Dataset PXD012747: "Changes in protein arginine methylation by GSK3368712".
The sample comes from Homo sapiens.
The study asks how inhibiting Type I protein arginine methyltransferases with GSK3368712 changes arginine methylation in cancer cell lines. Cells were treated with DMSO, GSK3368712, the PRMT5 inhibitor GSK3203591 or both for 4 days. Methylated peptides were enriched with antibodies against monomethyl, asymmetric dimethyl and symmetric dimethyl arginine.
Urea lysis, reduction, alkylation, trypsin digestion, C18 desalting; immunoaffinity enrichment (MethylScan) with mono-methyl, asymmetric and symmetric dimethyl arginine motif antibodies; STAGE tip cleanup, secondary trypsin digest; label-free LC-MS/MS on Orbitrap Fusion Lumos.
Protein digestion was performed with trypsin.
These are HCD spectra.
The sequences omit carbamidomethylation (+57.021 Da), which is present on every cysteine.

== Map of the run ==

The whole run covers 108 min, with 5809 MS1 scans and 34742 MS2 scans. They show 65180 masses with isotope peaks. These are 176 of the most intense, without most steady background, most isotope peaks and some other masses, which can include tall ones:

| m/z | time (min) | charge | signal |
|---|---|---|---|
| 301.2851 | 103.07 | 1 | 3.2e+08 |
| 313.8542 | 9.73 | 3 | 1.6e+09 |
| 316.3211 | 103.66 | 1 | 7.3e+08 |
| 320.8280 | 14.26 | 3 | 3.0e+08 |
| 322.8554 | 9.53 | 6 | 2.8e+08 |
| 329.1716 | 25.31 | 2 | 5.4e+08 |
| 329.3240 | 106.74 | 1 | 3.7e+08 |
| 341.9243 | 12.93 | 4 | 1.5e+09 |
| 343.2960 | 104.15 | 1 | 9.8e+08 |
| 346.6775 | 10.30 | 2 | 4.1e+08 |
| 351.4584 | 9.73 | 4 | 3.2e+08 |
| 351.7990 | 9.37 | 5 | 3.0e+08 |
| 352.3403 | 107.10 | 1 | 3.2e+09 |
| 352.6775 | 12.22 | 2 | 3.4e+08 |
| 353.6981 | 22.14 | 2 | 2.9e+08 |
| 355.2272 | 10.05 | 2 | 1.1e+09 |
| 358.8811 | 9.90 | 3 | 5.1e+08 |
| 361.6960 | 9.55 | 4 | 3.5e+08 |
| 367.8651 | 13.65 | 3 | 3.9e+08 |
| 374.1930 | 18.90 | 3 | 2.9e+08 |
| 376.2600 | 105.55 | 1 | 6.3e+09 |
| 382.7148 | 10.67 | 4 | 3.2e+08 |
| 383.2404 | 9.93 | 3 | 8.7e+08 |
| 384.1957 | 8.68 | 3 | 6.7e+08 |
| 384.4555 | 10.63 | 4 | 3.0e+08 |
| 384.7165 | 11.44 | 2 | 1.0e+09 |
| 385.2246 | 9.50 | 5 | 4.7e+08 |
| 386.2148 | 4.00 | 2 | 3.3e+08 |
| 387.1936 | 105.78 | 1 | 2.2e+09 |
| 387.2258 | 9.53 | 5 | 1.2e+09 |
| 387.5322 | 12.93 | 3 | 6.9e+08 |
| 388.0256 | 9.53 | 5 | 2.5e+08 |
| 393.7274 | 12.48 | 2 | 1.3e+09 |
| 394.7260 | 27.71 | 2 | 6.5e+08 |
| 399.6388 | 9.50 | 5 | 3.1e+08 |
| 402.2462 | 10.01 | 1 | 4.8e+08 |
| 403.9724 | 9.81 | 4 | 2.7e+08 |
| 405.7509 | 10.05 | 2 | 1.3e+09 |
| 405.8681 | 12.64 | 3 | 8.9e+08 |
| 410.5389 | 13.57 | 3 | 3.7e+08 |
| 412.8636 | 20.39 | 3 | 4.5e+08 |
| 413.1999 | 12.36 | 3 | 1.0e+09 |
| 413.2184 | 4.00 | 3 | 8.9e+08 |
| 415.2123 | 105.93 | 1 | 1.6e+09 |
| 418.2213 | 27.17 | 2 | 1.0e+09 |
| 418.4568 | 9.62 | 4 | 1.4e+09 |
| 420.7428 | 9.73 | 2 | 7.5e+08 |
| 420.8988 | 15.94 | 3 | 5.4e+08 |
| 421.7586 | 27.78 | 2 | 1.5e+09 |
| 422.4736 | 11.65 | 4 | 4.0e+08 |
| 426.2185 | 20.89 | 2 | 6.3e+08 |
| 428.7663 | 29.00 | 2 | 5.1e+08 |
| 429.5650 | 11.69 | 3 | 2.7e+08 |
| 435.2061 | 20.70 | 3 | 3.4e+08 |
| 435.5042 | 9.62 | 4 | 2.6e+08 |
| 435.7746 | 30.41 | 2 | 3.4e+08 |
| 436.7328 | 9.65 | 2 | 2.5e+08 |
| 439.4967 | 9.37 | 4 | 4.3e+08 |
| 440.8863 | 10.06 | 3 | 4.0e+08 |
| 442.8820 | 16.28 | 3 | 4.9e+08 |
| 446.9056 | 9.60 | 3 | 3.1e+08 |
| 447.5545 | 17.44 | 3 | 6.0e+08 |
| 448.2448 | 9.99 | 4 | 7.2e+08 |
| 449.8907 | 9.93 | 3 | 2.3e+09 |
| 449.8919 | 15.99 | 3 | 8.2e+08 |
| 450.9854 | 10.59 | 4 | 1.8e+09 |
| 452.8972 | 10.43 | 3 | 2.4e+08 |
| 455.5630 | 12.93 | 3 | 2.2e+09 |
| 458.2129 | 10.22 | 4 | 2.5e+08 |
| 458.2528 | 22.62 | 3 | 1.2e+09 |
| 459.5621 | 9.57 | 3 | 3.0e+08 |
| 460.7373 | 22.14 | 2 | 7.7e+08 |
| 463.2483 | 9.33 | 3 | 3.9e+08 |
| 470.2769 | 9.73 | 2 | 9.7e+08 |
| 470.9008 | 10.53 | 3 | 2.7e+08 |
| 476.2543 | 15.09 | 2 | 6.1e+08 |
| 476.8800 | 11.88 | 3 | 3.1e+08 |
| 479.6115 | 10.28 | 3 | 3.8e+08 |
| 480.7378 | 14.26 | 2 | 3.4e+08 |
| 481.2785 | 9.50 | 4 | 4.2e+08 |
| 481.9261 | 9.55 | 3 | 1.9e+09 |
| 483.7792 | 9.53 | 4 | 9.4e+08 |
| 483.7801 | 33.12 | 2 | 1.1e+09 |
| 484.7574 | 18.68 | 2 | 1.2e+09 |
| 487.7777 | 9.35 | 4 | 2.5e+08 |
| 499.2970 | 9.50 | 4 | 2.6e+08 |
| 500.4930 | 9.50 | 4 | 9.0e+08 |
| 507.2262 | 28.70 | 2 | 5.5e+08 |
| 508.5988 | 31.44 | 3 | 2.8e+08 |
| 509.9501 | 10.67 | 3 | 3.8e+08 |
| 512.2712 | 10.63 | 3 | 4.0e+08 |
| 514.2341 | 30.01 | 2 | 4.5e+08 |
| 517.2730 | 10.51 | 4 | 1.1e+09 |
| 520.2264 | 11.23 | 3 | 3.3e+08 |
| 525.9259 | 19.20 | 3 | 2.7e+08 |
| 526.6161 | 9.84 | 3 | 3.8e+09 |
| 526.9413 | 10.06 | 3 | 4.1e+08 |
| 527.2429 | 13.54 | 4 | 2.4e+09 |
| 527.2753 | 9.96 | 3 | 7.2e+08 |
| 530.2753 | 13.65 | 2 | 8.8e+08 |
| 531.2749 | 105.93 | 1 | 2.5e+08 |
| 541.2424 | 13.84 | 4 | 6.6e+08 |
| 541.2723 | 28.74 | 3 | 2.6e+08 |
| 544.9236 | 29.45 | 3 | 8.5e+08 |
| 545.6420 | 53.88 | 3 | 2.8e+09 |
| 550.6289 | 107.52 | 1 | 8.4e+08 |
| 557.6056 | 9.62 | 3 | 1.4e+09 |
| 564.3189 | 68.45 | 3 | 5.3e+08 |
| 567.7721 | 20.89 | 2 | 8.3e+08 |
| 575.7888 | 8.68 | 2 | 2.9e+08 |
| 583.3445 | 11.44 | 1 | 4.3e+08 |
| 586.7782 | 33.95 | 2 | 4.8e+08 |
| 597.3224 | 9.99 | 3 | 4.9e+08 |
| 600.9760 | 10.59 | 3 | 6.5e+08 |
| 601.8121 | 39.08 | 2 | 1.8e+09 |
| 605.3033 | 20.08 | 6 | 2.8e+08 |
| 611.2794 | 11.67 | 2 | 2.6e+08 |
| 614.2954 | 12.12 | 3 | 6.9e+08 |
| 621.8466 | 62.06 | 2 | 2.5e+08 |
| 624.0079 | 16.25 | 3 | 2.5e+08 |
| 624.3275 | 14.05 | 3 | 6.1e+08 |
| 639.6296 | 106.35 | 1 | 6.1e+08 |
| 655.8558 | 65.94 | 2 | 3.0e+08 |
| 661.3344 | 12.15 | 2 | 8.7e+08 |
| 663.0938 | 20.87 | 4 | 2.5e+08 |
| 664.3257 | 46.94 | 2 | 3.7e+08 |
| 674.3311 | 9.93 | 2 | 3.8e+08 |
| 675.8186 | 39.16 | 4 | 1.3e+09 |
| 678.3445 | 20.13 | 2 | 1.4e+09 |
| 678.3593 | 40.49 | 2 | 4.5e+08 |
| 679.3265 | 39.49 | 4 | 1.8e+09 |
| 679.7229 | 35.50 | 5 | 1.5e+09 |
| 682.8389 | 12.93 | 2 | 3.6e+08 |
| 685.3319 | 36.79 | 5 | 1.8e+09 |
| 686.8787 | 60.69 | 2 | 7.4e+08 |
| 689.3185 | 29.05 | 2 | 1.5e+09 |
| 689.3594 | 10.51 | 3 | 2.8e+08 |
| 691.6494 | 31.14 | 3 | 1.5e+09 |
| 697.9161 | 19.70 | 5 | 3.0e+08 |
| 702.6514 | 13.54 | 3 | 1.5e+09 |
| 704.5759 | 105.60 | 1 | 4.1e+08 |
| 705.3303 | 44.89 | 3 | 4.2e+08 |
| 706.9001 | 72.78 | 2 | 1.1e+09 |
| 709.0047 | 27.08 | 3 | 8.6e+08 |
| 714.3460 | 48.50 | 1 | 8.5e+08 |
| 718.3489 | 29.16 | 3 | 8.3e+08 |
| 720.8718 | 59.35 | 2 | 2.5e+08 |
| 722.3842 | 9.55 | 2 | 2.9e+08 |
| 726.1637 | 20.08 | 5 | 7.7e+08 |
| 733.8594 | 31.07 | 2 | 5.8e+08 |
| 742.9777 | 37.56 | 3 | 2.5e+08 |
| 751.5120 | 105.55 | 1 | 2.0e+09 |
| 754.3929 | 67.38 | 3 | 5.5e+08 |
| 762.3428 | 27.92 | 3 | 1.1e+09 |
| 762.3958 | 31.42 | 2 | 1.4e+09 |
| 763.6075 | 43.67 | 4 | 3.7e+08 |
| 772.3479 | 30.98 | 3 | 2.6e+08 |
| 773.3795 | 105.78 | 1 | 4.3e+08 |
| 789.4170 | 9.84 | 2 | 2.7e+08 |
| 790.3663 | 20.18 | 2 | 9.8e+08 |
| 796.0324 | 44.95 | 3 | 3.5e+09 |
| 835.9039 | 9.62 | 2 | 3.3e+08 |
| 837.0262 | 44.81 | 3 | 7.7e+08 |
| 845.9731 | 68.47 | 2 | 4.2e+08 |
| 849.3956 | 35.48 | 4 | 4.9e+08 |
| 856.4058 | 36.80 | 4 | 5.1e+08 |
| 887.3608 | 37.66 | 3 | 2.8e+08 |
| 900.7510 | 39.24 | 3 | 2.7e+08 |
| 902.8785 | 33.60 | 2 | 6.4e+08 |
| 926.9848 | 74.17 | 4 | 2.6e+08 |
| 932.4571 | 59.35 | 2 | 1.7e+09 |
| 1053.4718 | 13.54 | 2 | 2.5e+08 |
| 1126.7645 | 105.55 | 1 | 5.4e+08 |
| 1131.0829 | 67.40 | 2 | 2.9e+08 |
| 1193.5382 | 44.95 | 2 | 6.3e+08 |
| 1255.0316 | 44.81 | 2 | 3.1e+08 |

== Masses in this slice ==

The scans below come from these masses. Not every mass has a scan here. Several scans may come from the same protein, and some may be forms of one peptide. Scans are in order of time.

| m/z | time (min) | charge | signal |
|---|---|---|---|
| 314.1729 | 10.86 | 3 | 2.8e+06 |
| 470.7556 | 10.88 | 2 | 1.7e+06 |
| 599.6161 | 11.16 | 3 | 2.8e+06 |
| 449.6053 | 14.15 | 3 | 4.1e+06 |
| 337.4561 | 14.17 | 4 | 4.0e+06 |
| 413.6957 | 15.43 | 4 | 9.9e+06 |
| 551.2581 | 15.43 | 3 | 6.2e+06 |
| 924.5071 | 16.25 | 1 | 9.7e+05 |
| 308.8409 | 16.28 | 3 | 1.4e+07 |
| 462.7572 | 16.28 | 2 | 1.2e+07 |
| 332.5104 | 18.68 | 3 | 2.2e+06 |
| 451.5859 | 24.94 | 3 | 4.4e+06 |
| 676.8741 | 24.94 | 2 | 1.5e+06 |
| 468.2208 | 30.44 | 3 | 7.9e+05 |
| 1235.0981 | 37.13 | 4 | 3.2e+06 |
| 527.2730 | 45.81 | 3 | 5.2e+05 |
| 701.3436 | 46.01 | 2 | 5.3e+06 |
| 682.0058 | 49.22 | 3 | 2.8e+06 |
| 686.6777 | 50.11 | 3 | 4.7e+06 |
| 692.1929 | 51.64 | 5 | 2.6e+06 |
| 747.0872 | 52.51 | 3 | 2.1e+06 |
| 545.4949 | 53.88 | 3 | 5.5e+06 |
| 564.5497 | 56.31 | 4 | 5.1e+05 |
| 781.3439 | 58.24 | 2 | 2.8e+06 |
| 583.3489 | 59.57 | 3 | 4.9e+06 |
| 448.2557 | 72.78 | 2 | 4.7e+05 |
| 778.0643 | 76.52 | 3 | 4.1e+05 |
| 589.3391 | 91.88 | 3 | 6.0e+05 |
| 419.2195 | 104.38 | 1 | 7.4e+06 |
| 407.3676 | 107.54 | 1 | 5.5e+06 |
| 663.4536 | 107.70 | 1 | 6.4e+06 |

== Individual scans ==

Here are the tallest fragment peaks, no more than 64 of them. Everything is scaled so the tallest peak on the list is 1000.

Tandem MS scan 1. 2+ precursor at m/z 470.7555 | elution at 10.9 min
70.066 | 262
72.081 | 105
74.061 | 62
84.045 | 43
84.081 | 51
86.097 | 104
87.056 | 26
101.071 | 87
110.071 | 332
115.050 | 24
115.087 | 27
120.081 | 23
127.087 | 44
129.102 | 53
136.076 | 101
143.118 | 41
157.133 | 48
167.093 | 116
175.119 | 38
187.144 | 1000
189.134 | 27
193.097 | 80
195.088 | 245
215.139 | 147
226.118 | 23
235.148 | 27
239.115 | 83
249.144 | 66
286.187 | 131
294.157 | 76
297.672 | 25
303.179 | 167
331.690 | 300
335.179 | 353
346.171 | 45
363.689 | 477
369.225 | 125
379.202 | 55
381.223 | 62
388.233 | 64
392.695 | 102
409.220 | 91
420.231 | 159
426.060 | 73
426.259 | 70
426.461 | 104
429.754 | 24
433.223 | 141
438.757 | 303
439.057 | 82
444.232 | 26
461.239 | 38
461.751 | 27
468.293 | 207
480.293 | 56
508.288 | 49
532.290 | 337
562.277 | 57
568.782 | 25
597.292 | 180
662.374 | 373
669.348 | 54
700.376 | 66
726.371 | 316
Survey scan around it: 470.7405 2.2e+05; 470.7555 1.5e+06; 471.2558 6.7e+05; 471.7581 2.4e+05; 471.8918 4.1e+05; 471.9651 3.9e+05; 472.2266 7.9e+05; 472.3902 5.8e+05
Ion assignments:
- y1, 189.134
- y2, 286.187
- y3, 433.223
- y4, 532.290
- y5, 669.348
- y5^2, 335.179
- y6, 726.371
- y6^2, 363.689
- y7^2, 420.231
- b2, 215.139
- b4, 409.220
- b5, 508.288
- y3-CH4SO, 369.225
- y4-CH4SO, 468.293
- y5-CH4SO^2, 303.179
- y6-CH4SO, 662.374
- y6-CH4SO^2, 331.690
- y7-CH4SO^2, 388.233
- a1, 74.061
- a2, 187.144
- a4, 381.223
- a5, 480.293
- precursor-CH4SO^2, 438.757
- precursor-H2O^2, 461.751
- internal GH-CO, 167.093
- internal GH, 195.088
- internal GHV, 294.157
- imm. P, 70.066
- imm. V, 72.081
- imm. L/I, 86.097
- imm. H, 110.071
Likeliest peptide: TLGHVM[Oxidation]PR[Methyl] 0.99
Protein: 5'-3' exoribonuclease 2 (XRN2, Q9H0D6)

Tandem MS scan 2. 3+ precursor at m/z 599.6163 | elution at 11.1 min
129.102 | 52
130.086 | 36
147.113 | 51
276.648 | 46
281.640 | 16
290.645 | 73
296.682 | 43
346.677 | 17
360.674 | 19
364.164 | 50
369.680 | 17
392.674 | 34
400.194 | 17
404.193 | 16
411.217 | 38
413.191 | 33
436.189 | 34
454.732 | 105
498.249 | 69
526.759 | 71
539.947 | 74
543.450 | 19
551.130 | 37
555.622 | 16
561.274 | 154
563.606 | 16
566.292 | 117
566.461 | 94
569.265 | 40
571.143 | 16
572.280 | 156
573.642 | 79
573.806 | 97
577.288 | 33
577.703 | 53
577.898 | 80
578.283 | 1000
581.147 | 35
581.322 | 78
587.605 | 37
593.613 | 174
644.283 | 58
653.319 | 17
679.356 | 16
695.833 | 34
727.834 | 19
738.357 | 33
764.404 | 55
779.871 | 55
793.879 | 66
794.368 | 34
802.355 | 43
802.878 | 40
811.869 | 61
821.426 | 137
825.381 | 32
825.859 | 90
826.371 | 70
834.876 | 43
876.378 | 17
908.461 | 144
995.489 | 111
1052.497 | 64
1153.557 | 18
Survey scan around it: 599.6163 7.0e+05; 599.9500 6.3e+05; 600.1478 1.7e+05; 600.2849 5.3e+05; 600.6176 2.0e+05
Ion assignments: no assignments
Likeliest peptide: no peptide assigned

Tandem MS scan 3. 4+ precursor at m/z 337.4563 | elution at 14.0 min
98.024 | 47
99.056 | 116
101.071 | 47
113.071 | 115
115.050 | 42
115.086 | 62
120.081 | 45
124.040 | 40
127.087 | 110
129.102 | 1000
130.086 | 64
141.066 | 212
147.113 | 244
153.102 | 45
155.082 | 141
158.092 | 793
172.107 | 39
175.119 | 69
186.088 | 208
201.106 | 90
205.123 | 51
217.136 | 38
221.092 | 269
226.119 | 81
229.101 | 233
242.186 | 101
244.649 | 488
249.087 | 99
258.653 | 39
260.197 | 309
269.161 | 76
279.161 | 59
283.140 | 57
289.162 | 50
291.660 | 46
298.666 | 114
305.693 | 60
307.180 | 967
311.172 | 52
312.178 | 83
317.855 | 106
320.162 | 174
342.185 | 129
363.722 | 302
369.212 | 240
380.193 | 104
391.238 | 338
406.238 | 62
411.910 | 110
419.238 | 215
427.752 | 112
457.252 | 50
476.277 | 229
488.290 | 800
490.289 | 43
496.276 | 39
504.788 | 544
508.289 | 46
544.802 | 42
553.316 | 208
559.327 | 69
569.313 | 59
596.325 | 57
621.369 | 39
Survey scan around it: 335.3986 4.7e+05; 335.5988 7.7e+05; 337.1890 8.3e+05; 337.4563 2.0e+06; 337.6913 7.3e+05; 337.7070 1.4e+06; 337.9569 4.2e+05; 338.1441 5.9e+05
Ion assignments:
- y1, 175.119
- y3, 289.162
- y5^2, 258.653
- y6^2, 307.180
- y6^3, 205.123
- y7^2, 363.722
- y8^2, 427.752
- y9^2, 476.277
- y9^3, 317.855
- y10^2, 504.788
- y11^2, 553.316
- y11^3, 369.212
- y12^3, 411.910
- b2, 242.186
- b6, 621.369
- y1-NH3, 158.092
- y6-NH3, 596.325
- y6-NH3^2, 298.666
- y8-NH3^2, 419.238
- y10-NH3^2, 496.276
- y11-NH3^2, 544.802
- internal GG, 115.050
- internal PG-CO, 127.087
- internal PG, 155.082
- internal PQ, 226.119
- internal GPQ, 283.140
- internal PGPQ, 380.193
- imm. Q, 101.071
Likeliest peptide: LKPGPQLPGR[Methyl]GGR 0.99
Protein: Transcription factor SOX-12 (SOX12, O15370)

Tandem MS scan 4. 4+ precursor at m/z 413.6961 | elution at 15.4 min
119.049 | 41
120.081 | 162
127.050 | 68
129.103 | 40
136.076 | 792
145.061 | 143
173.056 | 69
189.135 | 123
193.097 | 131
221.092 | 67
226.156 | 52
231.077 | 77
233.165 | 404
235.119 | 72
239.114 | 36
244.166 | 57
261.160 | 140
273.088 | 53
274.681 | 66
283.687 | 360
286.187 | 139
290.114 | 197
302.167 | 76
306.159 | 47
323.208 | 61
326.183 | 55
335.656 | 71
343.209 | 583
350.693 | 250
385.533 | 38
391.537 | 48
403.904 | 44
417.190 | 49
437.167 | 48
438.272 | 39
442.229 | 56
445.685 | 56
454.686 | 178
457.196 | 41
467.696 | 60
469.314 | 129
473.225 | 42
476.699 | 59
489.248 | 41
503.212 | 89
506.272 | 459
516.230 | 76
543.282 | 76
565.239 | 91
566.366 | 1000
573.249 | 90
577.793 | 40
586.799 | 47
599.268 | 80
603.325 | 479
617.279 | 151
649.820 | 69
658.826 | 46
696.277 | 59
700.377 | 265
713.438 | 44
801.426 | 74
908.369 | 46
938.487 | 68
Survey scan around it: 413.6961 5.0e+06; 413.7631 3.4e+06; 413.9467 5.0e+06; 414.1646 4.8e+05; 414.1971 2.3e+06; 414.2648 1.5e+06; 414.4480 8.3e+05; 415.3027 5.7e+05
Ion assignments:
- y1, 189.135
- y2, 286.187
- y3, 343.209
- y4, 506.272
- y5, 603.325
- y5^2, 302.167
- y6, 700.377
- y6^2, 350.693
- y7, 801.426
- y8, 938.487
- y10^2, 586.799
- y10^3, 391.537
- y12^2, 658.826
- b2, 173.056
- b9^2, 476.699
- y3-NH3, 326.183
- y4-NH3, 489.248
- y10-H2O^2, 577.793
- y12-H2O^2, 649.820
- b7-H2O, 696.277
- b9-H2O^2, 467.696
- a2, 145.061
- internal GY-CO, 193.097
- internal GY, 221.092
- internal PH, 235.119
- internal HT, 239.114
- internal PHHT, 473.225
- imm. Y, 136.076
Likeliest peptide: DGYGSPHHTPPYGPR[Methyl] 0.99
Protein: M-phase-specific PLK1-interacting protein (MPLKIP, Q8TAP9)

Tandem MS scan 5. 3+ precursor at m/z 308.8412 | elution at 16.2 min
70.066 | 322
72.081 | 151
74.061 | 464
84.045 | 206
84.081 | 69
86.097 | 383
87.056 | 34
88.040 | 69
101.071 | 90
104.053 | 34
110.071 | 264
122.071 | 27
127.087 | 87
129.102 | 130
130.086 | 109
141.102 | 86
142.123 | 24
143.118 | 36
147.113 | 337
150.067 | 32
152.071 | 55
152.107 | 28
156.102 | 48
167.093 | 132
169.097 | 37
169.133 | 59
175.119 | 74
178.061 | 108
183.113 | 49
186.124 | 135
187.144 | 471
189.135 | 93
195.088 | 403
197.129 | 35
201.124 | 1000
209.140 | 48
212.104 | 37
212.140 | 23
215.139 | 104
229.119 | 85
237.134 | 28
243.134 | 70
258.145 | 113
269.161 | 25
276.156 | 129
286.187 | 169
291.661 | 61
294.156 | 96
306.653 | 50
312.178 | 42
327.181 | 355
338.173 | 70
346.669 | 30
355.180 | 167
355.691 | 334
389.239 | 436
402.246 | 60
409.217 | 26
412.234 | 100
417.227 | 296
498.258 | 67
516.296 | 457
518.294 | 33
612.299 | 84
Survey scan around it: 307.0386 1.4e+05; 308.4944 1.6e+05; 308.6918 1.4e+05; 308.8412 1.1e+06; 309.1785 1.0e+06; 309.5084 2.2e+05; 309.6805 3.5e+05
Against scan 1, this peptide measures about 15.99 Da lighter. Shared peaks include scan 1's b2, b4, y1 and y2. Shifted by that mass, divided by the ion's charge: that scan's y3 to 417.227, y4 to 516.296, y5^2 to 327.181, y6^2 to 355.691, y7^2 to 412.234.
Ion assignments:
- y1, 189.135
- y2, 286.187
- y3, 417.227
- y4, 516.296
- y5^2, 327.181
- y6^2, 355.691
- y7^2, 412.234
- b2, 215.139
- b4, 409.217
- y2-NH3, 269.161
- b2-H2O, 197.129
- a1, 74.061
- a2, 187.144
- internal GH-CO, 167.093
- internal GH, 195.088
- internal HV-CO, 209.140
- internal HV, 237.134
- internal GHV, 294.156
- imm. P, 70.066
- imm. V, 72.081
- imm. L/I, 86.097
- imm. M, 104.053
- imm. H, 110.071
Likeliest peptide: TLGHVMPR[Methyl] 0.99
Protein: 5'-3' exoribonuclease 2 (XRN2, Q9H0D6)

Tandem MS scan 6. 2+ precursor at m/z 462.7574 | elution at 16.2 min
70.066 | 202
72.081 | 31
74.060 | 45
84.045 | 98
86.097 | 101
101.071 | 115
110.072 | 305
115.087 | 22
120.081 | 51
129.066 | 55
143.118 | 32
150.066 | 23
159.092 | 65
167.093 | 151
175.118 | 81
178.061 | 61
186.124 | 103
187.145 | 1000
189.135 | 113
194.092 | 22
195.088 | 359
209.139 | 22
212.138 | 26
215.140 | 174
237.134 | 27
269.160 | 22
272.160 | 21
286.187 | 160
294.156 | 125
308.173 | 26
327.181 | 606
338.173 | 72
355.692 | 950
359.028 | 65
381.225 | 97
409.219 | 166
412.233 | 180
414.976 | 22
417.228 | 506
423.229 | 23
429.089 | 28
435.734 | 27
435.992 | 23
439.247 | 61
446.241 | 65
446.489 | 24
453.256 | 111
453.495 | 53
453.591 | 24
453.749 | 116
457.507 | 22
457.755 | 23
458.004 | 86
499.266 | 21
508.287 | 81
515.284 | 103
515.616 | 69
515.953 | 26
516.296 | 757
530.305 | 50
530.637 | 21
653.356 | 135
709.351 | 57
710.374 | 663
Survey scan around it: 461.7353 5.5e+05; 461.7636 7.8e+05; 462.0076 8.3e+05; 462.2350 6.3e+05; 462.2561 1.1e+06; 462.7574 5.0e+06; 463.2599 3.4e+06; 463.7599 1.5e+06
Same neutral mass as scan 5, at another charge and at about the same time. Recurring here: scan 5's b4, y1, y2, y3, y4, y5^2, y6^2 and y7^2.
Ion assignments:
- y1, 189.135
- y2, 286.187
- y3, 417.228
- y4, 516.296
- y5, 653.356
- y5^2, 327.181
- y6, 710.374
- y6^2, 355.692
- y7^2, 412.233
- b2, 215.140
- b3, 272.160
- b4, 409.219
- b5, 508.287
- y2-NH3, 269.160
- y4-NH3, 499.266
- a1, 74.060
- a2, 187.145
- a4, 381.225
- precursor-H2O^2, 453.749
- internal GH-CO, 167.093
- internal GH, 195.088
- internal HV-CO, 209.139
- internal HV, 237.134
- internal GHV, 294.156
- internal LGH, 308.173
- imm. P, 70.066
- imm. V, 72.081
- imm. L/I, 86.097
- imm. H, 110.072
Likeliest peptide: TLGHVMPR[Methyl] 0.99
Protein: 5'-3' exoribonuclease 2 (XRN2, Q9H0D6)

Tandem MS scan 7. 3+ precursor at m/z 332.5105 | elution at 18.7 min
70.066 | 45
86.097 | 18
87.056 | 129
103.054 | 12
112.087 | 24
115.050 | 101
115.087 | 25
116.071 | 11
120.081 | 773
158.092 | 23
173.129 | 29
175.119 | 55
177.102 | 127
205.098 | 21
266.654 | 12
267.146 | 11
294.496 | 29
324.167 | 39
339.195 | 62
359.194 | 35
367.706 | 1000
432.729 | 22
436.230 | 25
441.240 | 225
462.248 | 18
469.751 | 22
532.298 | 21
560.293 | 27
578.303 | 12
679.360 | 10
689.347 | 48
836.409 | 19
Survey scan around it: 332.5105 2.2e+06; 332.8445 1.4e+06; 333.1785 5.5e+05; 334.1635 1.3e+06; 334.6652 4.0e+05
Ion assignments:
- y1, 175.119
- y4, 436.230
- y6^2, 339.195
- y7^2, 367.706
- y8^2, 441.240
- y8^3, 294.496
- y9^2, 469.751
- b2, 115.050
- b6, 560.293
- y1-NH3, 158.092
- y7-NH3^2, 359.194
- y8-NH3^2, 432.729
- a2, 87.056
- a6, 532.298
- internal GF-CO, 177.102
- internal GF, 205.098
- imm. R-NH3, 112.087
- imm. F, 120.081
Likeliest peptide: GGFGGR[Dimethyl]GGFR 0.90
Protein: Nucleolin (NCL, P19338)

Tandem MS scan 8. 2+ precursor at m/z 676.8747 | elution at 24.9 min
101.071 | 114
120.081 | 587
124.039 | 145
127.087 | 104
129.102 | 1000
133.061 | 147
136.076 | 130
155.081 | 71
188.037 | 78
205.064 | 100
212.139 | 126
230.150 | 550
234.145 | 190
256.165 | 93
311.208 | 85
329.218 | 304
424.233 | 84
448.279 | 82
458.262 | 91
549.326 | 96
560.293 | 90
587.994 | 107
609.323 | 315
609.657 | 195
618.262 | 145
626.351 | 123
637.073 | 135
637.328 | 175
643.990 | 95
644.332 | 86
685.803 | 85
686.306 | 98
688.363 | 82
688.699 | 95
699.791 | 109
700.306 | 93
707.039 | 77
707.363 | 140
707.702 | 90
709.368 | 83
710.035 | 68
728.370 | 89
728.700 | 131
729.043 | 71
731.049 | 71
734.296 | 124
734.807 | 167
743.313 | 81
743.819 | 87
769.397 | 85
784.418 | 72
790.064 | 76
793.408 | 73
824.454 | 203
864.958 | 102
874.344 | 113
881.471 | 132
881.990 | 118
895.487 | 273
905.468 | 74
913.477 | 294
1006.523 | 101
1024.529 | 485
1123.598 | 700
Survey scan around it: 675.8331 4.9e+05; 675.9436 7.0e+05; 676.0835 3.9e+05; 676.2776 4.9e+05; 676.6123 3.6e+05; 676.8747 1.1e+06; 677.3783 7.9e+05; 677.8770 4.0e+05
Ion assignments:
- y2, 234.145
- y4, 448.279
- y5, 549.326
- y7, 824.454
- y8, 895.487
- y9, 1024.529
- y10, 1123.598
- y11^2, 626.351
- b2, 230.150
- b3, 329.218
- b4, 458.262
- b8, 905.468
- b9, 1006.523
- y1-H2O, 129.102
- b2-H2O, 212.139
- b3-H2O, 311.208
- imm. Q, 101.071
- imm. F, 120.081
Likeliest peptide: TKVEAFQTTISK 0.99
Protein: Proteasome activator complex subunit 2 (PSME2, Q9UL46)

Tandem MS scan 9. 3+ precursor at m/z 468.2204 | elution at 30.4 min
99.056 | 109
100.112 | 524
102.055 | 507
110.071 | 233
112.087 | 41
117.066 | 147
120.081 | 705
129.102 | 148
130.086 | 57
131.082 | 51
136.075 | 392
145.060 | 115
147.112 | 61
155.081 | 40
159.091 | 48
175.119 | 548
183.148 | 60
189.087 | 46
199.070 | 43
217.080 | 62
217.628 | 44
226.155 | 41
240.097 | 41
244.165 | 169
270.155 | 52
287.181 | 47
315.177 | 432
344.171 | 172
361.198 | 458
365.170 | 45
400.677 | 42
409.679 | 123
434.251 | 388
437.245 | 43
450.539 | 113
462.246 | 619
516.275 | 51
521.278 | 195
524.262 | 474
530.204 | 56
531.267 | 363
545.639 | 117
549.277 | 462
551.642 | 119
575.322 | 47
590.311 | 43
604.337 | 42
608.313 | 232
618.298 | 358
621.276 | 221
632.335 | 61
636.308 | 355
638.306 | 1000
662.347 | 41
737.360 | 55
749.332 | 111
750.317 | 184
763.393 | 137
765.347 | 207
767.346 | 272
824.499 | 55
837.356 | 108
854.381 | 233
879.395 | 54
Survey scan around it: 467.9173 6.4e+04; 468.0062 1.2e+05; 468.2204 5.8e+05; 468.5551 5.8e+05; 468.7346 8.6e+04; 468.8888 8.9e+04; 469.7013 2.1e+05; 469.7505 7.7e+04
Ion assignments:
- y1, 175.119
- y2, 361.198
- y3, 524.262
- y4, 638.306
- y5, 767.346
- y6, 854.381
- b3, 315.177
- b4, 462.246
- b5, 549.277
- b6, 636.308
- b7, 765.347
- b8, 879.395
- y2-NH3, 344.171
- y4-NH3, 621.276
- y5-H2O, 749.332
- y5-NH3, 750.317
- y6-NH3, 837.356
- b5-H2O, 531.267
- b6-H2O, 618.298
- a3, 287.181
- a4, 434.251
- a6, 608.313
- a7, 737.360
- internal GS-CO, 117.066
- internal GS, 145.060
- internal SE-CO, 189.087
- internal SE-H2O, 199.070
- internal SE, 217.080
- imm. E, 102.055
- imm. R-NH3, 112.087
- imm. F, 120.081
- imm. Y, 136.075
- imm. W, 159.091
Likeliest peptide: R[Methyl]GSFSSENYWR 0.99
Protein: RNA demethylase ALKBH5 (ALKBH5, Q6P6C2)

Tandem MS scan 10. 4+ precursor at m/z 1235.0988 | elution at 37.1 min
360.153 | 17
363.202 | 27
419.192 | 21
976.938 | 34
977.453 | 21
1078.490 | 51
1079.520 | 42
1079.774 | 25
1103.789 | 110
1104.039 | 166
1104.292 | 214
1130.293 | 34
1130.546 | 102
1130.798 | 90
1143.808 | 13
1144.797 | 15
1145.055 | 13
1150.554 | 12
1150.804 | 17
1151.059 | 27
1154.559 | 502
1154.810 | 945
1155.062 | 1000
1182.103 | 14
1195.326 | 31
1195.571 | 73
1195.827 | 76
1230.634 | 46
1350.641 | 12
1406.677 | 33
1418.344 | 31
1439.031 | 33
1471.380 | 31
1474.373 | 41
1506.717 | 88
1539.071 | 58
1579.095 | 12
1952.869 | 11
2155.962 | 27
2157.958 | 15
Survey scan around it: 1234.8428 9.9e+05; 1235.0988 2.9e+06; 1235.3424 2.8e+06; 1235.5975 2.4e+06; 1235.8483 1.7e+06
Ion assignments: no assignments
Likeliest peptide: not identified

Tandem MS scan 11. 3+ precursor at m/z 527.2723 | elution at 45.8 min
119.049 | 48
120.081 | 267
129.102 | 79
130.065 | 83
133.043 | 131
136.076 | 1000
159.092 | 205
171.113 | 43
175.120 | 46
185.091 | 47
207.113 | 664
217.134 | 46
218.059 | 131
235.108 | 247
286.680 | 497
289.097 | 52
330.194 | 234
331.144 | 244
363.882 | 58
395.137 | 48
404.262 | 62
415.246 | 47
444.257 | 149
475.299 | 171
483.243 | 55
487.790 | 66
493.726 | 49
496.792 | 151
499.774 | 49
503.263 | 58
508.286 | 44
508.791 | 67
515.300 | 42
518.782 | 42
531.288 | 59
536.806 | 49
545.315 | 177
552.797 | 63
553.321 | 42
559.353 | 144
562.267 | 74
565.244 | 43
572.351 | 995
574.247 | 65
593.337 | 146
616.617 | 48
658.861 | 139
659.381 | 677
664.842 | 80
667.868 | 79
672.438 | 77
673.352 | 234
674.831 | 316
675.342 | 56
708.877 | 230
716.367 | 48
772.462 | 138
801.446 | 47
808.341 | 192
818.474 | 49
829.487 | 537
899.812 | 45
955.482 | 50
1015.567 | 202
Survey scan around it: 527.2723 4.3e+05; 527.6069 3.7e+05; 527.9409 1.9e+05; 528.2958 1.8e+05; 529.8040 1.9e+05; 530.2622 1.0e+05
Ion assignments:
- y3, 404.262
- y4, 475.299
- y5, 572.351
- y5^2, 286.680
- y6, 659.381
- y6^2, 330.194
- y7, 772.462
- y8, 829.487
- y8^2, 415.246
- y9, 1015.567
- y9^2, 508.286
- y11^2, 593.337
- y12^2, 673.352
- y13^2, 708.877
- b2, 235.108
- b3, 395.137
- b5, 565.244
- b7, 808.341
- y1-H2O, 129.102
- y9-NH3^2, 499.774
- y12-NH3^2, 664.842
- a2, 207.113
- internal GL, 171.113
- internal SP, 185.091
- internal CG, 218.059
- internal ACG, 289.097
- internal CGL, 331.144
- imm. C(cam), 133.043
- imm. Y, 136.076
- imm. W, 159.092
Likeliest peptide: YACGLWGLSPASR[Methyl]K 0.99
Protein: Isoform 6 of Splicing factor 1 (SF1, Q15637-6)

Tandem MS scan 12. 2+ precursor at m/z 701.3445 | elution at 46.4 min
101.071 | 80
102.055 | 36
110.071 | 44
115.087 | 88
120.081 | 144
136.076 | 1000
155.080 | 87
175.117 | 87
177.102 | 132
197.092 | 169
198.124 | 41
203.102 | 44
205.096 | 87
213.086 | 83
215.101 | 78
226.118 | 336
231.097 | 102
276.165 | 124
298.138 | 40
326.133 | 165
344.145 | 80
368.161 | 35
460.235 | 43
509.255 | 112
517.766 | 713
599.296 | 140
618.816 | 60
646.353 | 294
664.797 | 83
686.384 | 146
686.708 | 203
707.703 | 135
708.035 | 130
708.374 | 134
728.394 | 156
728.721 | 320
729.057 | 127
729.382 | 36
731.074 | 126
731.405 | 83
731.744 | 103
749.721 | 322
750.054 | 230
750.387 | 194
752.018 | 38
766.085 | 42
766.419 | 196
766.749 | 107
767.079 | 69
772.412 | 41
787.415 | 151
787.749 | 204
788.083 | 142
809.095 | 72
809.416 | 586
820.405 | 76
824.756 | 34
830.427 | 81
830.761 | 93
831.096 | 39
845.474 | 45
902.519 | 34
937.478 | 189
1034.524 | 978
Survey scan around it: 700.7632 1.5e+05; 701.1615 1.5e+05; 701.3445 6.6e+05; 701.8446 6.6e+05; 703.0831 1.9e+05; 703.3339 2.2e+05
Ion assignments:
- y1, 175.117
- y2, 276.165
- y6, 646.353
- y7, 809.416
- y8, 937.478
- y9, 1034.524
- y9^2, 517.766
- y10^2, 599.296
- b2, 205.096
- b3, 368.161
- y8-H2O^2, 460.235
- y9-NH3^2, 509.255
- a2, 177.102
- internal PQ-CO, 198.124
- internal ET-CO, 203.102
- internal ET-H2O, 213.086
- internal PQ, 226.118
- internal ET, 231.097
- imm. Q, 101.071
- imm. E, 102.055
- imm. F, 120.081
- imm. Y, 136.076
Likeliest peptide: GFYPQYGALETR 0.99
Protein: KN motif and ankyrin repeat domain-containing protein 2 (KANK2, Q63ZY3)

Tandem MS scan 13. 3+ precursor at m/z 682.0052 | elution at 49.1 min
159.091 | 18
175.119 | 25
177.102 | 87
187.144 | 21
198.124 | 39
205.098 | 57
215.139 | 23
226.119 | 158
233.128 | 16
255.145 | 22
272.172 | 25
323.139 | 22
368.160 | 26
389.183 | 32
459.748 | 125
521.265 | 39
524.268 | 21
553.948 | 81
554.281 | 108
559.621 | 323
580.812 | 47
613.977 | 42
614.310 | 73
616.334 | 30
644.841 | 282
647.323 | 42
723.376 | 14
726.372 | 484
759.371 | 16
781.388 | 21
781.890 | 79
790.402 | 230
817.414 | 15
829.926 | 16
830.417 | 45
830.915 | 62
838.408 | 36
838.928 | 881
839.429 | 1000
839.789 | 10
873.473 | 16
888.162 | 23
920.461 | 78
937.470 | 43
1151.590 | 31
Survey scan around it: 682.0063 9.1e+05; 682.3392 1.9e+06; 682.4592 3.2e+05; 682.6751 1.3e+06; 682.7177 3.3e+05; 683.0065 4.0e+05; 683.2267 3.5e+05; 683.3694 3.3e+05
Compared with scan 12, the neutral mass is about 642.32 Da heavier. The peaks in common include scan 12's b2, b3 and y1. Moved by the same mass, divided by the ion's charge: that scan's y9^2 to 838.928 (y15^2 here), y10^2 to 920.461 (y16^2 here).
Ion assignments:
- y1, 175.119
- y2, 272.172
- y6, 647.323
- y8^2, 459.748
- y9^2, 524.268
- y10^2, 580.812
- y11^2, 616.334
- y12^2, 644.841
- y13^2, 726.372
- y14^2, 790.402
- y15^2, 838.928
- y15^3, 559.621
- y16^2, 920.461
- y16^3, 613.977
- b2, 205.098
- b3, 368.160
- y2-NH3, 255.145
- y14-NH3^2, 781.890
- y15-H2O^2, 829.926
- y15-NH3^2, 830.417
- a2, 177.102
- internal PQ-CO, 198.124
- internal PQ, 226.119
- internal YPQ, 389.183
- y16^3 M+1, 614.310
- y15-NH3^2 M+1, 830.915
- y15^2 M+1, 839.429
Likeliest peptide: GFYPQYGALETR[Methyl]GGFNPR 0.99
Protein: KN motif and ankyrin repeat domain-containing protein 2 (KANK2, Q63ZY3)

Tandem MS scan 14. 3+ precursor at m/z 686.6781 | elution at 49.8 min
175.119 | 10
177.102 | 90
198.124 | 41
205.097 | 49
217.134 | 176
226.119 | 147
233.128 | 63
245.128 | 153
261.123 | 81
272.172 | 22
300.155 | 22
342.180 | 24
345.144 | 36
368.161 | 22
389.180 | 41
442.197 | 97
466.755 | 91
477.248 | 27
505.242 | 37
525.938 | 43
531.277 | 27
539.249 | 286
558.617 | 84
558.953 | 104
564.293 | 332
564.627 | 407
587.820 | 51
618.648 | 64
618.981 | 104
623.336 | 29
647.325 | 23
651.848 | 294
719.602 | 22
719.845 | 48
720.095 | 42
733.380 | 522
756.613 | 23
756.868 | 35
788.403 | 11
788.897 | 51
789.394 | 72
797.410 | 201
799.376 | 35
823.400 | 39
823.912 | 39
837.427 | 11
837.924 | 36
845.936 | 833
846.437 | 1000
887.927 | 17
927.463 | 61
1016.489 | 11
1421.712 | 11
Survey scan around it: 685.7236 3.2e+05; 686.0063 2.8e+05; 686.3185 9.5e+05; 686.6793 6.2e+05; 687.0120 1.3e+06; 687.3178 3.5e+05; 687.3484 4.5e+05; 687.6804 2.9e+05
Relative to scan 13, the neutral mass is about 14.02 Da heavier. Recurring here: scan 13's b2, b3, y1, y2 and y6. Moved by the same mass, divided by the ion's charge: that scan's y8^2 to 466.755, y9^2 to 531.277, y10^2 to 587.820, y11^2 to 623.336, y12^2 to 651.848.
Ion assignments:
- y1, 175.119
- y2, 272.172
- y6, 647.325
- y8^2, 466.755
- y9^2, 531.277
- y10^2, 587.820
- y11^2, 623.336
- y12^2, 651.848
- y13^2, 733.380
- y14^2, 797.410
- y15^2, 845.936
- y15^3, 564.293
- y16^2, 927.463
- y16^3, 618.648
- b2, 205.097
- b3, 368.161
- y14-H2O^2, 788.403
- y14-NH3^2, 788.897
- y15-NH3^2, 837.427
- a2, 177.102
- internal YPQ, 389.180
- y15^3 M+1, 564.627
- y16^3 M+1, 618.981
- y14-NH3^2 M+1, 789.394
- y15^2 M+1, 846.437
Likeliest peptide: GFYPQYGALETR[Dimethyl]GGFNPR 0.85
Protein: KN motif and ankyrin repeat domain-containing protein 2 (KANK2, Q63ZY3)

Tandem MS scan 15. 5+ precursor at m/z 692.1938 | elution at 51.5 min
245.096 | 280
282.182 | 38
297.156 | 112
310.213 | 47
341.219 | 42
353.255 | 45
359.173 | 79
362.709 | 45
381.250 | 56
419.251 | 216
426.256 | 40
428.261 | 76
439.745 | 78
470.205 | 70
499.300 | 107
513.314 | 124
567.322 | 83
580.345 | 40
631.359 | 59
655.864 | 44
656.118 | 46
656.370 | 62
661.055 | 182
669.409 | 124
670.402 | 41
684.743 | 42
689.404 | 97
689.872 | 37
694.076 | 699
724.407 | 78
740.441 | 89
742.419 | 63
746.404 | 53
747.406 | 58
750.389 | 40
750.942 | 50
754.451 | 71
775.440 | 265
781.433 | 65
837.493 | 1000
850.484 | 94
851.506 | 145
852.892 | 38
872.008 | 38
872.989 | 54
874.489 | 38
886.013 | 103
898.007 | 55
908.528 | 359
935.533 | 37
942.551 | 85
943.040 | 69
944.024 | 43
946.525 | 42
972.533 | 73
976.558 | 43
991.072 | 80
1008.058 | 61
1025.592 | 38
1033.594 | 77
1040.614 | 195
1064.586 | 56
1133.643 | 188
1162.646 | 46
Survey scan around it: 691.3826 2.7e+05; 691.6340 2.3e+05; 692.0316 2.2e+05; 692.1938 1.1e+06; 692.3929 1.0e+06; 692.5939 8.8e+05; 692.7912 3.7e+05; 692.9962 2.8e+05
Ion assignments:
- y4, 428.261
- y5, 499.300
- y7, 669.409
- y8, 740.441
- y9, 837.493
- y9^2, 419.251
- y10, 908.528
- y12, 1133.643
- y12^2, 567.322
- b3, 310.213
- b4, 381.250
- b7, 580.345
- b23^2, 991.072
- b23^3, 661.055
- b24^2, 1040.614
- b24^3, 694.076
- b26^2, 1162.646
- b26^3, 775.440
- b28^3, 850.484
- a4, 353.255
- internal PM[Oxidation], 245.096
- internal PLA, 282.182
- internal PQA, 297.156
- internal PM[Oxidation]PQ, 470.205
Likeliest peptide: VPLAGAAGGPGIGR[Dimethyl]AAGR[Dimethyl]GIPAGVPM[Oxidation]PQAPAGLAGPVR 0.30
Protein: Small nuclear ribonucleoprotein-associated proteins B and B' (SNRPB, P14678), if the peptide is right

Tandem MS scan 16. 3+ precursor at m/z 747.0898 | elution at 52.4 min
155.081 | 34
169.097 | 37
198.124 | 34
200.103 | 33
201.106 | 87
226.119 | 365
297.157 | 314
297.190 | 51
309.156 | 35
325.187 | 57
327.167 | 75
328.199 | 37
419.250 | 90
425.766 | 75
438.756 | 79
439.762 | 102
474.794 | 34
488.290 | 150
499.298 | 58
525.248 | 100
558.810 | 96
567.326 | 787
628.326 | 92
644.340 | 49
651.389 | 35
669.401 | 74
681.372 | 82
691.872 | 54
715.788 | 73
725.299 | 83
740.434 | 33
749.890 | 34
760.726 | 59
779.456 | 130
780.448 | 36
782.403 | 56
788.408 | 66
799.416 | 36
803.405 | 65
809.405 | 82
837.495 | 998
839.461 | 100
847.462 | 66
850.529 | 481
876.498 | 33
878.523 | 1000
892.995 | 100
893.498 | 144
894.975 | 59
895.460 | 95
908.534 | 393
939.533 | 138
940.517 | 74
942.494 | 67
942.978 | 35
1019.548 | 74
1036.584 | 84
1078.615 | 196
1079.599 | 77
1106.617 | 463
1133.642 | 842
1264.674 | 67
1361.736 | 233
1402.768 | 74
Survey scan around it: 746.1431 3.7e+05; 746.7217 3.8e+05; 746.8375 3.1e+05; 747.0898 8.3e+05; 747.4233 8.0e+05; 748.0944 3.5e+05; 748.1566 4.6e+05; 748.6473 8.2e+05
Ion assignments:
- y5, 499.298
- y7, 669.401
- y8, 740.434
- y9, 837.495
- y9^2, 419.250
- y10, 908.534
- y11, 1036.584
- y12, 1133.642
- y12^2, 567.326
- y13, 1264.674
- y14, 1361.736
- y14^2, 681.372
- b7, 651.389
- b9, 779.456
- b10, 878.523
- b10^2, 439.762
- b11^2, 488.290
- b12, 1106.617
- b15, 1402.768
- y11-NH3, 1019.548
- y12-NH3^2, 558.810
- a10, 850.529
- a12, 1078.615
- internal GP, 155.081
- internal PA, 169.097
- internal PQ-CO, 198.124
- internal QA, 200.103
- internal PQ, 226.119
- internal PQA, 297.157
- internal PAGV, 325.187
- internal PMPQA, 525.248
Likeliest peptide: [Dimethyl]-AAGRGIPAGVPMPQAPAGLAGPVR 0.40
Protein: Small nuclear ribonucleoprotein-associated proteins B and B' (SNRPB, P14678), if the peptide is right

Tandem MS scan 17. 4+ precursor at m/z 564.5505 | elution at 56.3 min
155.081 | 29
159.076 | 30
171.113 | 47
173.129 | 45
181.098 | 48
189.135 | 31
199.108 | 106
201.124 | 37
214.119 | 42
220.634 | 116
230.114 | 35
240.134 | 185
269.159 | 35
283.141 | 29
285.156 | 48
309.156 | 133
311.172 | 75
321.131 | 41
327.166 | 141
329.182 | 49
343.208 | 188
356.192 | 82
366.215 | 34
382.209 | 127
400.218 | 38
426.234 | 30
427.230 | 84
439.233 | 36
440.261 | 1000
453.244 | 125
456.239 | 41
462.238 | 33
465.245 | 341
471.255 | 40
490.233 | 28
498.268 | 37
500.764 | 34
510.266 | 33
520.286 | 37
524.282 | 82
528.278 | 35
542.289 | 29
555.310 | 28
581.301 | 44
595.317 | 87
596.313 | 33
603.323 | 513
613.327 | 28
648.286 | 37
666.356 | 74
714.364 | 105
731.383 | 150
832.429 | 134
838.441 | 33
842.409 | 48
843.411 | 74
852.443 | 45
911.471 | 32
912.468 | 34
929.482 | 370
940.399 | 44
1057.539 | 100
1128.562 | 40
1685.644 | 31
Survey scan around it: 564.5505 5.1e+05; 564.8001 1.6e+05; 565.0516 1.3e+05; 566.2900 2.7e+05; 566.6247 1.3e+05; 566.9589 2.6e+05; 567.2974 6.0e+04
Ion assignments:
- y1, 189.135
- y3, 343.208
- y4, 440.261
- y4^2, 220.634
- y5, 603.323
- y6, 731.383
- y7, 832.429
- y8, 929.482
- y8^2, 465.245
- y9^2, 500.764
- y10, 1057.539
- b2, 159.076
- b4, 329.182
- b5, 400.218
- b6, 471.255
- b7, 542.289
- b8, 613.327
- y8-H2O, 911.471
- y8-H2O^2, 456.239
- b3-H2O, 240.134
- b4-H2O, 311.172
- b5-H2O, 382.209
- b6-H2O, 453.244
- b7-H2O, 524.282
- b8-H2O, 595.317
- b9-H2O, 666.356
- b11-H2O, 838.441
- internal PG, 155.081
- internal VA, 171.113
- internal TV-CO, 173.129
- internal PT-H2O, 181.098
- internal PT, 199.108
- internal TV, 201.124
- internal AAA, 214.119
- internal TQ, 230.114
- internal AAAA, 285.156
- internal PTQ-H2O, 309.156
- internal PTQ, 327.166
- y8-H2O M+1, 912.468
Likeliest peptide: GTVAAAAAAATASIAGAPTQYPPGR[Methyl] 0.99
Protein: Small nuclear ribonucleoprotein-associated proteins B and B' (SNRPB, P14678)

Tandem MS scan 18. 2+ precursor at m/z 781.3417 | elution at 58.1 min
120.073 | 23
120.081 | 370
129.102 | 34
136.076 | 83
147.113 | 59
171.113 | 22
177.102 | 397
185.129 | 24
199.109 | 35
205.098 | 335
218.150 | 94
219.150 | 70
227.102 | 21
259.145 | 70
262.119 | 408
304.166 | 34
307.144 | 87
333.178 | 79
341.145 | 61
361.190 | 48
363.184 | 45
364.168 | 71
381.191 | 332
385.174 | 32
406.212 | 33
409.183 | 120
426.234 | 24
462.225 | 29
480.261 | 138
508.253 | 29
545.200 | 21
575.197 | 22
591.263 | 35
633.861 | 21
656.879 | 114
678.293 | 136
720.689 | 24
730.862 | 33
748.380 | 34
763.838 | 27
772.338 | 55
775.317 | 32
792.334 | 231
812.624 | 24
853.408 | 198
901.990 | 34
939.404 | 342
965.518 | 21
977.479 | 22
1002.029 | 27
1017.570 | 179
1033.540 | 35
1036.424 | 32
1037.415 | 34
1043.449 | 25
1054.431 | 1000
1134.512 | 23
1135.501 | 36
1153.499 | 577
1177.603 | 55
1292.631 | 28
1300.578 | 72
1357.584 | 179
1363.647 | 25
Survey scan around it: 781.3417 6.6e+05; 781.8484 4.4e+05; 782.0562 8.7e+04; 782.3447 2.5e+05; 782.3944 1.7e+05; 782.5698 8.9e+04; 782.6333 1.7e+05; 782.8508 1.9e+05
Ion assignments:
- y1, 147.113
- y2, 218.150
- y3, 333.178
- y4, 462.225
- y5, 591.263
- y6, 678.293
- y7, 792.334
- y8, 939.404
- y9, 1054.431
- y10, 1153.499
- y11, 1300.578
- y12, 1357.584
- b2, 205.098
- b3, 262.119
- b4, 409.183
- b5, 508.253
- y1-H2O, 129.102
- y7-NH3, 775.317
- y9-H2O, 1036.424
- y9-NH3, 1037.415
- y10-H2O, 1135.501
- a2, 177.102
- a4, 381.191
- a5, 480.261
- precursor-H2O^2, 772.338
- internal GFV, 304.166
- imm. F, 120.081
Likeliest peptide: GFGFVDFNSEEDAK 0.99
Protein: Nucleolin (NCL, P19338)

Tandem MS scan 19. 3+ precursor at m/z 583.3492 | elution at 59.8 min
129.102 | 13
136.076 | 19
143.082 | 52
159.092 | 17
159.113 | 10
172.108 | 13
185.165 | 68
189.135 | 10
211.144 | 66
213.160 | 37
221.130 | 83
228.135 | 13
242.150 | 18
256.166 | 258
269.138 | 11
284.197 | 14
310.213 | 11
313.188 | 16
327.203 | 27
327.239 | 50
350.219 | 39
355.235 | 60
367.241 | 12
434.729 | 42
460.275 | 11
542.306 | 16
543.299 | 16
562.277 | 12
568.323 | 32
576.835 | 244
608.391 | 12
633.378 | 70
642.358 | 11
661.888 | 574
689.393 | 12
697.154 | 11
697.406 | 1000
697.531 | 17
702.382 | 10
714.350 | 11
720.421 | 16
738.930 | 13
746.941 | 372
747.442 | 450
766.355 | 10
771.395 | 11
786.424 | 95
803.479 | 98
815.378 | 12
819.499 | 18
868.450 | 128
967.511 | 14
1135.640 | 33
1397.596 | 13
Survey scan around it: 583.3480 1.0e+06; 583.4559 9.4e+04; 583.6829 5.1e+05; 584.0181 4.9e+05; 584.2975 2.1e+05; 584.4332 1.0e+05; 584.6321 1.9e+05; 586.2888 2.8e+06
Ion assignments:
- y1, 189.135
- y6, 542.306
- y8, 786.424
- y11^2, 576.835
- y12^2, 633.378
- y13^2, 661.888
- y14^2, 697.406
- y15^2, 746.941
- y16^2, 803.479
- b2, 143.082
- b3, 256.166
- b4, 355.235
- y1-NH3, 172.108
- y11-NH3, 1135.640
- y11-NH3^2, 568.323
- a4, 327.239
- internal LV-CO, 185.165
- internal LP, 211.144
- internal LV, 213.160
- internal VAG, 228.135
- internal AGL, 242.150
- internal ALV, 284.197
- y15^2 M+1, 747.442
Likeliest peptide: AALVAGLPLRPFPAAGGR[Methyl] 0.99
Protein: Protein downstream neighbor of Son (DONSON, Q9NYP3)

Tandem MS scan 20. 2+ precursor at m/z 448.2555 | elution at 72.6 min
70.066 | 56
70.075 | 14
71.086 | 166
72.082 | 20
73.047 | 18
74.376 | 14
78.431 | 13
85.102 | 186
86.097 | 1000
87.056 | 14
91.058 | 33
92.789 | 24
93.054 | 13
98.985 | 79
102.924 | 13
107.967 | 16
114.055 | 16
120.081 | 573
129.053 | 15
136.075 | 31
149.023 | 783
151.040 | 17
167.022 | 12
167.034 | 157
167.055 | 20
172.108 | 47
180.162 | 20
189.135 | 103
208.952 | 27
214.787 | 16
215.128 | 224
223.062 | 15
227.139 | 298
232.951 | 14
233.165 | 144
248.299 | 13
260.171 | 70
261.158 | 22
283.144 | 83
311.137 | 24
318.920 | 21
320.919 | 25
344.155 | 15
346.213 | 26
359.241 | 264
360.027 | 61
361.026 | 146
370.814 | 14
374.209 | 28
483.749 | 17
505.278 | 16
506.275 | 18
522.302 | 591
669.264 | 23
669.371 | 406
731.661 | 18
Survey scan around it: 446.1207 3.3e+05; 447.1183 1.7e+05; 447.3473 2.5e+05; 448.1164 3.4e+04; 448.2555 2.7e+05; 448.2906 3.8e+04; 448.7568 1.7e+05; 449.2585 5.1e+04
Ion assignments:
- y1, 189.135
- y2, 260.171
- y3, 359.241
- y4, 522.302
- y5, 669.371
- b1, 114.055
- b2, 227.139
- b3, 374.209
- y1-NH3, 172.108
- y4-NH3, 505.278
- a3, 346.213
- internal LF-CO, 233.165
- internal LF, 261.158
- internal FY-CO, 283.144
- internal FY, 311.137
- imm. V, 72.082
- imm. L/I, 86.097
- imm. F, 120.081
- imm. Y, 136.075
Likeliest peptide: [Acetyl]-ALFYVAR[Methyl] 0.99
Protein: ATP-dependent RNA helicase DDX51 (DDX51, Q8N8A6)

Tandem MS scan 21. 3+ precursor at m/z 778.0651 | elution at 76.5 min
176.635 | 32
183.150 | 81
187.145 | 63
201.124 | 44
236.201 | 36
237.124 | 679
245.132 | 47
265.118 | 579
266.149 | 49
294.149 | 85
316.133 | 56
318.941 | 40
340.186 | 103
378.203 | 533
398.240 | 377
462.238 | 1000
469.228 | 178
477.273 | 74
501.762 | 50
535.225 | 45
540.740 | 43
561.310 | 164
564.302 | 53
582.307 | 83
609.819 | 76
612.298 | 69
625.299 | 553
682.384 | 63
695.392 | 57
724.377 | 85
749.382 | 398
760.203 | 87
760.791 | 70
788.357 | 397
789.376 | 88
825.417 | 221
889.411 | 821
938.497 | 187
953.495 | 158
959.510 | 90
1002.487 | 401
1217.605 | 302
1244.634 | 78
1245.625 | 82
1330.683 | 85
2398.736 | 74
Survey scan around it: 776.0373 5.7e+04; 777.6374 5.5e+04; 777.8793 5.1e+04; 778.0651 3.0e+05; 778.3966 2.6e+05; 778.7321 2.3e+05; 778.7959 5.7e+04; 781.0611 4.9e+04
Ion assignments:
- y2, 294.149
- y4, 462.238
- y5, 625.299
- y6, 788.357
- y7, 889.411
- y8, 1002.487
- y8^2, 501.762
- y10, 1244.634
- b2, 265.118
- b3, 378.203
- b4, 477.273
- b5, 564.302
- b7, 749.382
- b9, 959.510
- b11, 1217.605
- b12, 1330.683
- y4-CH4SO, 398.240
- y7-CH4SO, 825.417
- y8-CH4SO, 938.497
- a2, 237.124
- internal PAM[Oxidation], 316.133
- internal PLE, 340.186
- internal PLEE, 469.228
- internal PLEEII, 695.392
Likeliest peptide: TYLVSGQPLEEIITYYPAM[Oxidation]K 0.99
Protein: Prostaglandin E synthase 2 (PTGES2, Q9H7Z7)

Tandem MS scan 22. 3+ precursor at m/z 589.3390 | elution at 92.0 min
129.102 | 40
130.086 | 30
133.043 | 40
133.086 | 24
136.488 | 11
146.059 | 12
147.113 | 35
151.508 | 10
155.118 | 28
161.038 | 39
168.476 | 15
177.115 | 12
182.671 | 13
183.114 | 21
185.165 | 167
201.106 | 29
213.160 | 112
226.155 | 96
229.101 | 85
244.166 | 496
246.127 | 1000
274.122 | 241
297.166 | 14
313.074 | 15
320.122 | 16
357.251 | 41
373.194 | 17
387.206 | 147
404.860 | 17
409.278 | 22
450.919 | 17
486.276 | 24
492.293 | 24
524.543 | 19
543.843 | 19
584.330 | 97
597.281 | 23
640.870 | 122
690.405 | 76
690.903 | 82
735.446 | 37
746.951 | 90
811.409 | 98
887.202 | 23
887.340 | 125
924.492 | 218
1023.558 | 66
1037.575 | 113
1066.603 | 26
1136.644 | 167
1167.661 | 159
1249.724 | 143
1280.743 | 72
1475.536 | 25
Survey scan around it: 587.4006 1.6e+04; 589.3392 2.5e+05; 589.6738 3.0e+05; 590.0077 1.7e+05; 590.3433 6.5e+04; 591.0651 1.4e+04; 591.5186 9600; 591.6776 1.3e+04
Ion assignments:
- y1, 147.113
- y2, 244.166
- y3, 357.251
- y6, 735.446
- y8, 1066.603
- y9, 1167.661
- y9^2, 584.330
- y10, 1280.743
- y10^2, 640.870
- y11^2, 690.405
- y12^2, 746.951
- b2, 274.122
- b3, 387.206
- b4, 486.276
- y1-H2O, 129.102
- y1-NH3, 130.086
- y2-H2O, 226.155
- a1, 133.043
- a2, 246.127
- internal LV-CO, 185.165
- internal LV, 213.160
- internal TW[Dioxidation], 320.122
- internal IQHL, 492.293
- internal W[Dioxidation]IQH, 597.281
- y11^2 M+1, 690.903
Likeliest peptide: CILVITW[Dioxidation]IQHLIPK 0.85
Protein: Proteasome activator complex subunit 2 (PSME2, Q9UL46)

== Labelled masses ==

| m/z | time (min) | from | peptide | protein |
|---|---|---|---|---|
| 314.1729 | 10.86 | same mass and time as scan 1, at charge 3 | TLGHVM[Oxidation]PR[Methyl] | XRN2 |
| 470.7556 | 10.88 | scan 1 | TLGHVM[Oxidation]PR[Methyl] | XRN2 |
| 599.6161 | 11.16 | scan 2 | not assigned | - |
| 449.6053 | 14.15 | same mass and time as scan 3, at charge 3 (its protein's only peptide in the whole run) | LKPGPQLPGR[Methyl]GGR | SOX12 (rests on one peptide) |
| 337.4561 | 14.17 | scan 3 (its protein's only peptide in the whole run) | LKPGPQLPGR[Methyl]GGR | SOX12 (rests on one peptide) |
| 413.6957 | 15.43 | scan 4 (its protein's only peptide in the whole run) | DGYGSPHHTPPYGPR[Methyl] | MPLKIP (rests on one peptide) |
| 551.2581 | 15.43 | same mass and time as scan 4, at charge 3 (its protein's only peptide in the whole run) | DGYGSPHHTPPYGPR[Methyl] | MPLKIP (rests on one peptide) |
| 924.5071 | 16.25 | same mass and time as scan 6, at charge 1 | TLGHVMPR[Methyl] | XRN2 |
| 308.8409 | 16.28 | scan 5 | TLGHVMPR[Methyl] | XRN2 |
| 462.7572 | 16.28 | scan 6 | TLGHVMPR[Methyl] | XRN2 |
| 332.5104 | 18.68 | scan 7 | GGFGGR[Dimethyl]GGFR | NCL |
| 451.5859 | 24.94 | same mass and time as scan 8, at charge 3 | TKVEAFQTTISK | PSME2 |
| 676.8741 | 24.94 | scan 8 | TKVEAFQTTISK | PSME2 |
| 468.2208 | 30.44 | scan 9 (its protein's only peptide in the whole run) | R[Methyl]GSFSSENYWR | ALKBH5 (rests on one peptide) |
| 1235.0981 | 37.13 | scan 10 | not assigned | - |
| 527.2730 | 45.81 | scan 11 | YACGLWGLSPASR[Methyl]K | SF1 |
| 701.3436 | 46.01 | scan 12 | GFYPQYGALETR | KANK2 |
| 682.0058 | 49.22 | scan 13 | GFYPQYGALETR[Methyl]GGFNPR | KANK2 |
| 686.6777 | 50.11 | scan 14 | GFYPQYGALETR[Dimethyl]GGFNPR | KANK2 |
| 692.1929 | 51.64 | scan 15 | VPLAGAAGGPGIGR[Dimethyl]AAGR[Dimethyl]GIPAGVPM[Oxidation]PQAPAGLAGPVR (only a guess) | SNRPB, if the peptide is right |
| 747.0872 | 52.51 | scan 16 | [Dimethyl]-AAGRGIPAGVPMPQAPAGLAGPVR (only a guess) | SNRPB, if the peptide is right |
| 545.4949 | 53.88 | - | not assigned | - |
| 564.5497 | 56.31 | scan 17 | GTVAAAAAAATASIAGAPTQYPPGR[Methyl] | SNRPB |
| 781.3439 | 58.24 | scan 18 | GFGFVDFNSEEDAK | NCL |
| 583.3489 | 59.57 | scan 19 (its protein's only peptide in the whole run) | AALVAGLPLRPFPAAGGR[Methyl] | DONSON (rests on one peptide) |
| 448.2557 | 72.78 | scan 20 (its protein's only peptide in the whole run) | [Acetyl]-ALFYVAR[Methyl] | DDX51 (rests on one peptide) |
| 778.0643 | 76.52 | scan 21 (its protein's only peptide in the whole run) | TYLVSGQPLEEIITYYPAM[Oxidation]K | PTGES2 (rests on one peptide) |
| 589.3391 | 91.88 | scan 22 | CILVITW[Dioxidation]IQHLIPK | PSME2 |
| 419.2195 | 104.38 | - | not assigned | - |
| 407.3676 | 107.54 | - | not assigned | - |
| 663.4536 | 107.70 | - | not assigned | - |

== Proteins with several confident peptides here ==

- Scans 7 and 18: 2 peptides of Nucleolin (NCL, P19338). These scans cover residues 611-624 and 682-691 of its 710 residues.
- Scans 8 and 22: 2 peptides of Proteasome activator complex subunit 2 (PSME2, Q9UL46). These scans cover residues 118-131 and 155-166 of its 239 residues.
- Scans 12, 13 and 14: 2 peptides of KN motif and ankyrin repeat domain-containing protein 2 (KANK2, Q63ZY3). These scans cover residues 106-123 of its 851 residues.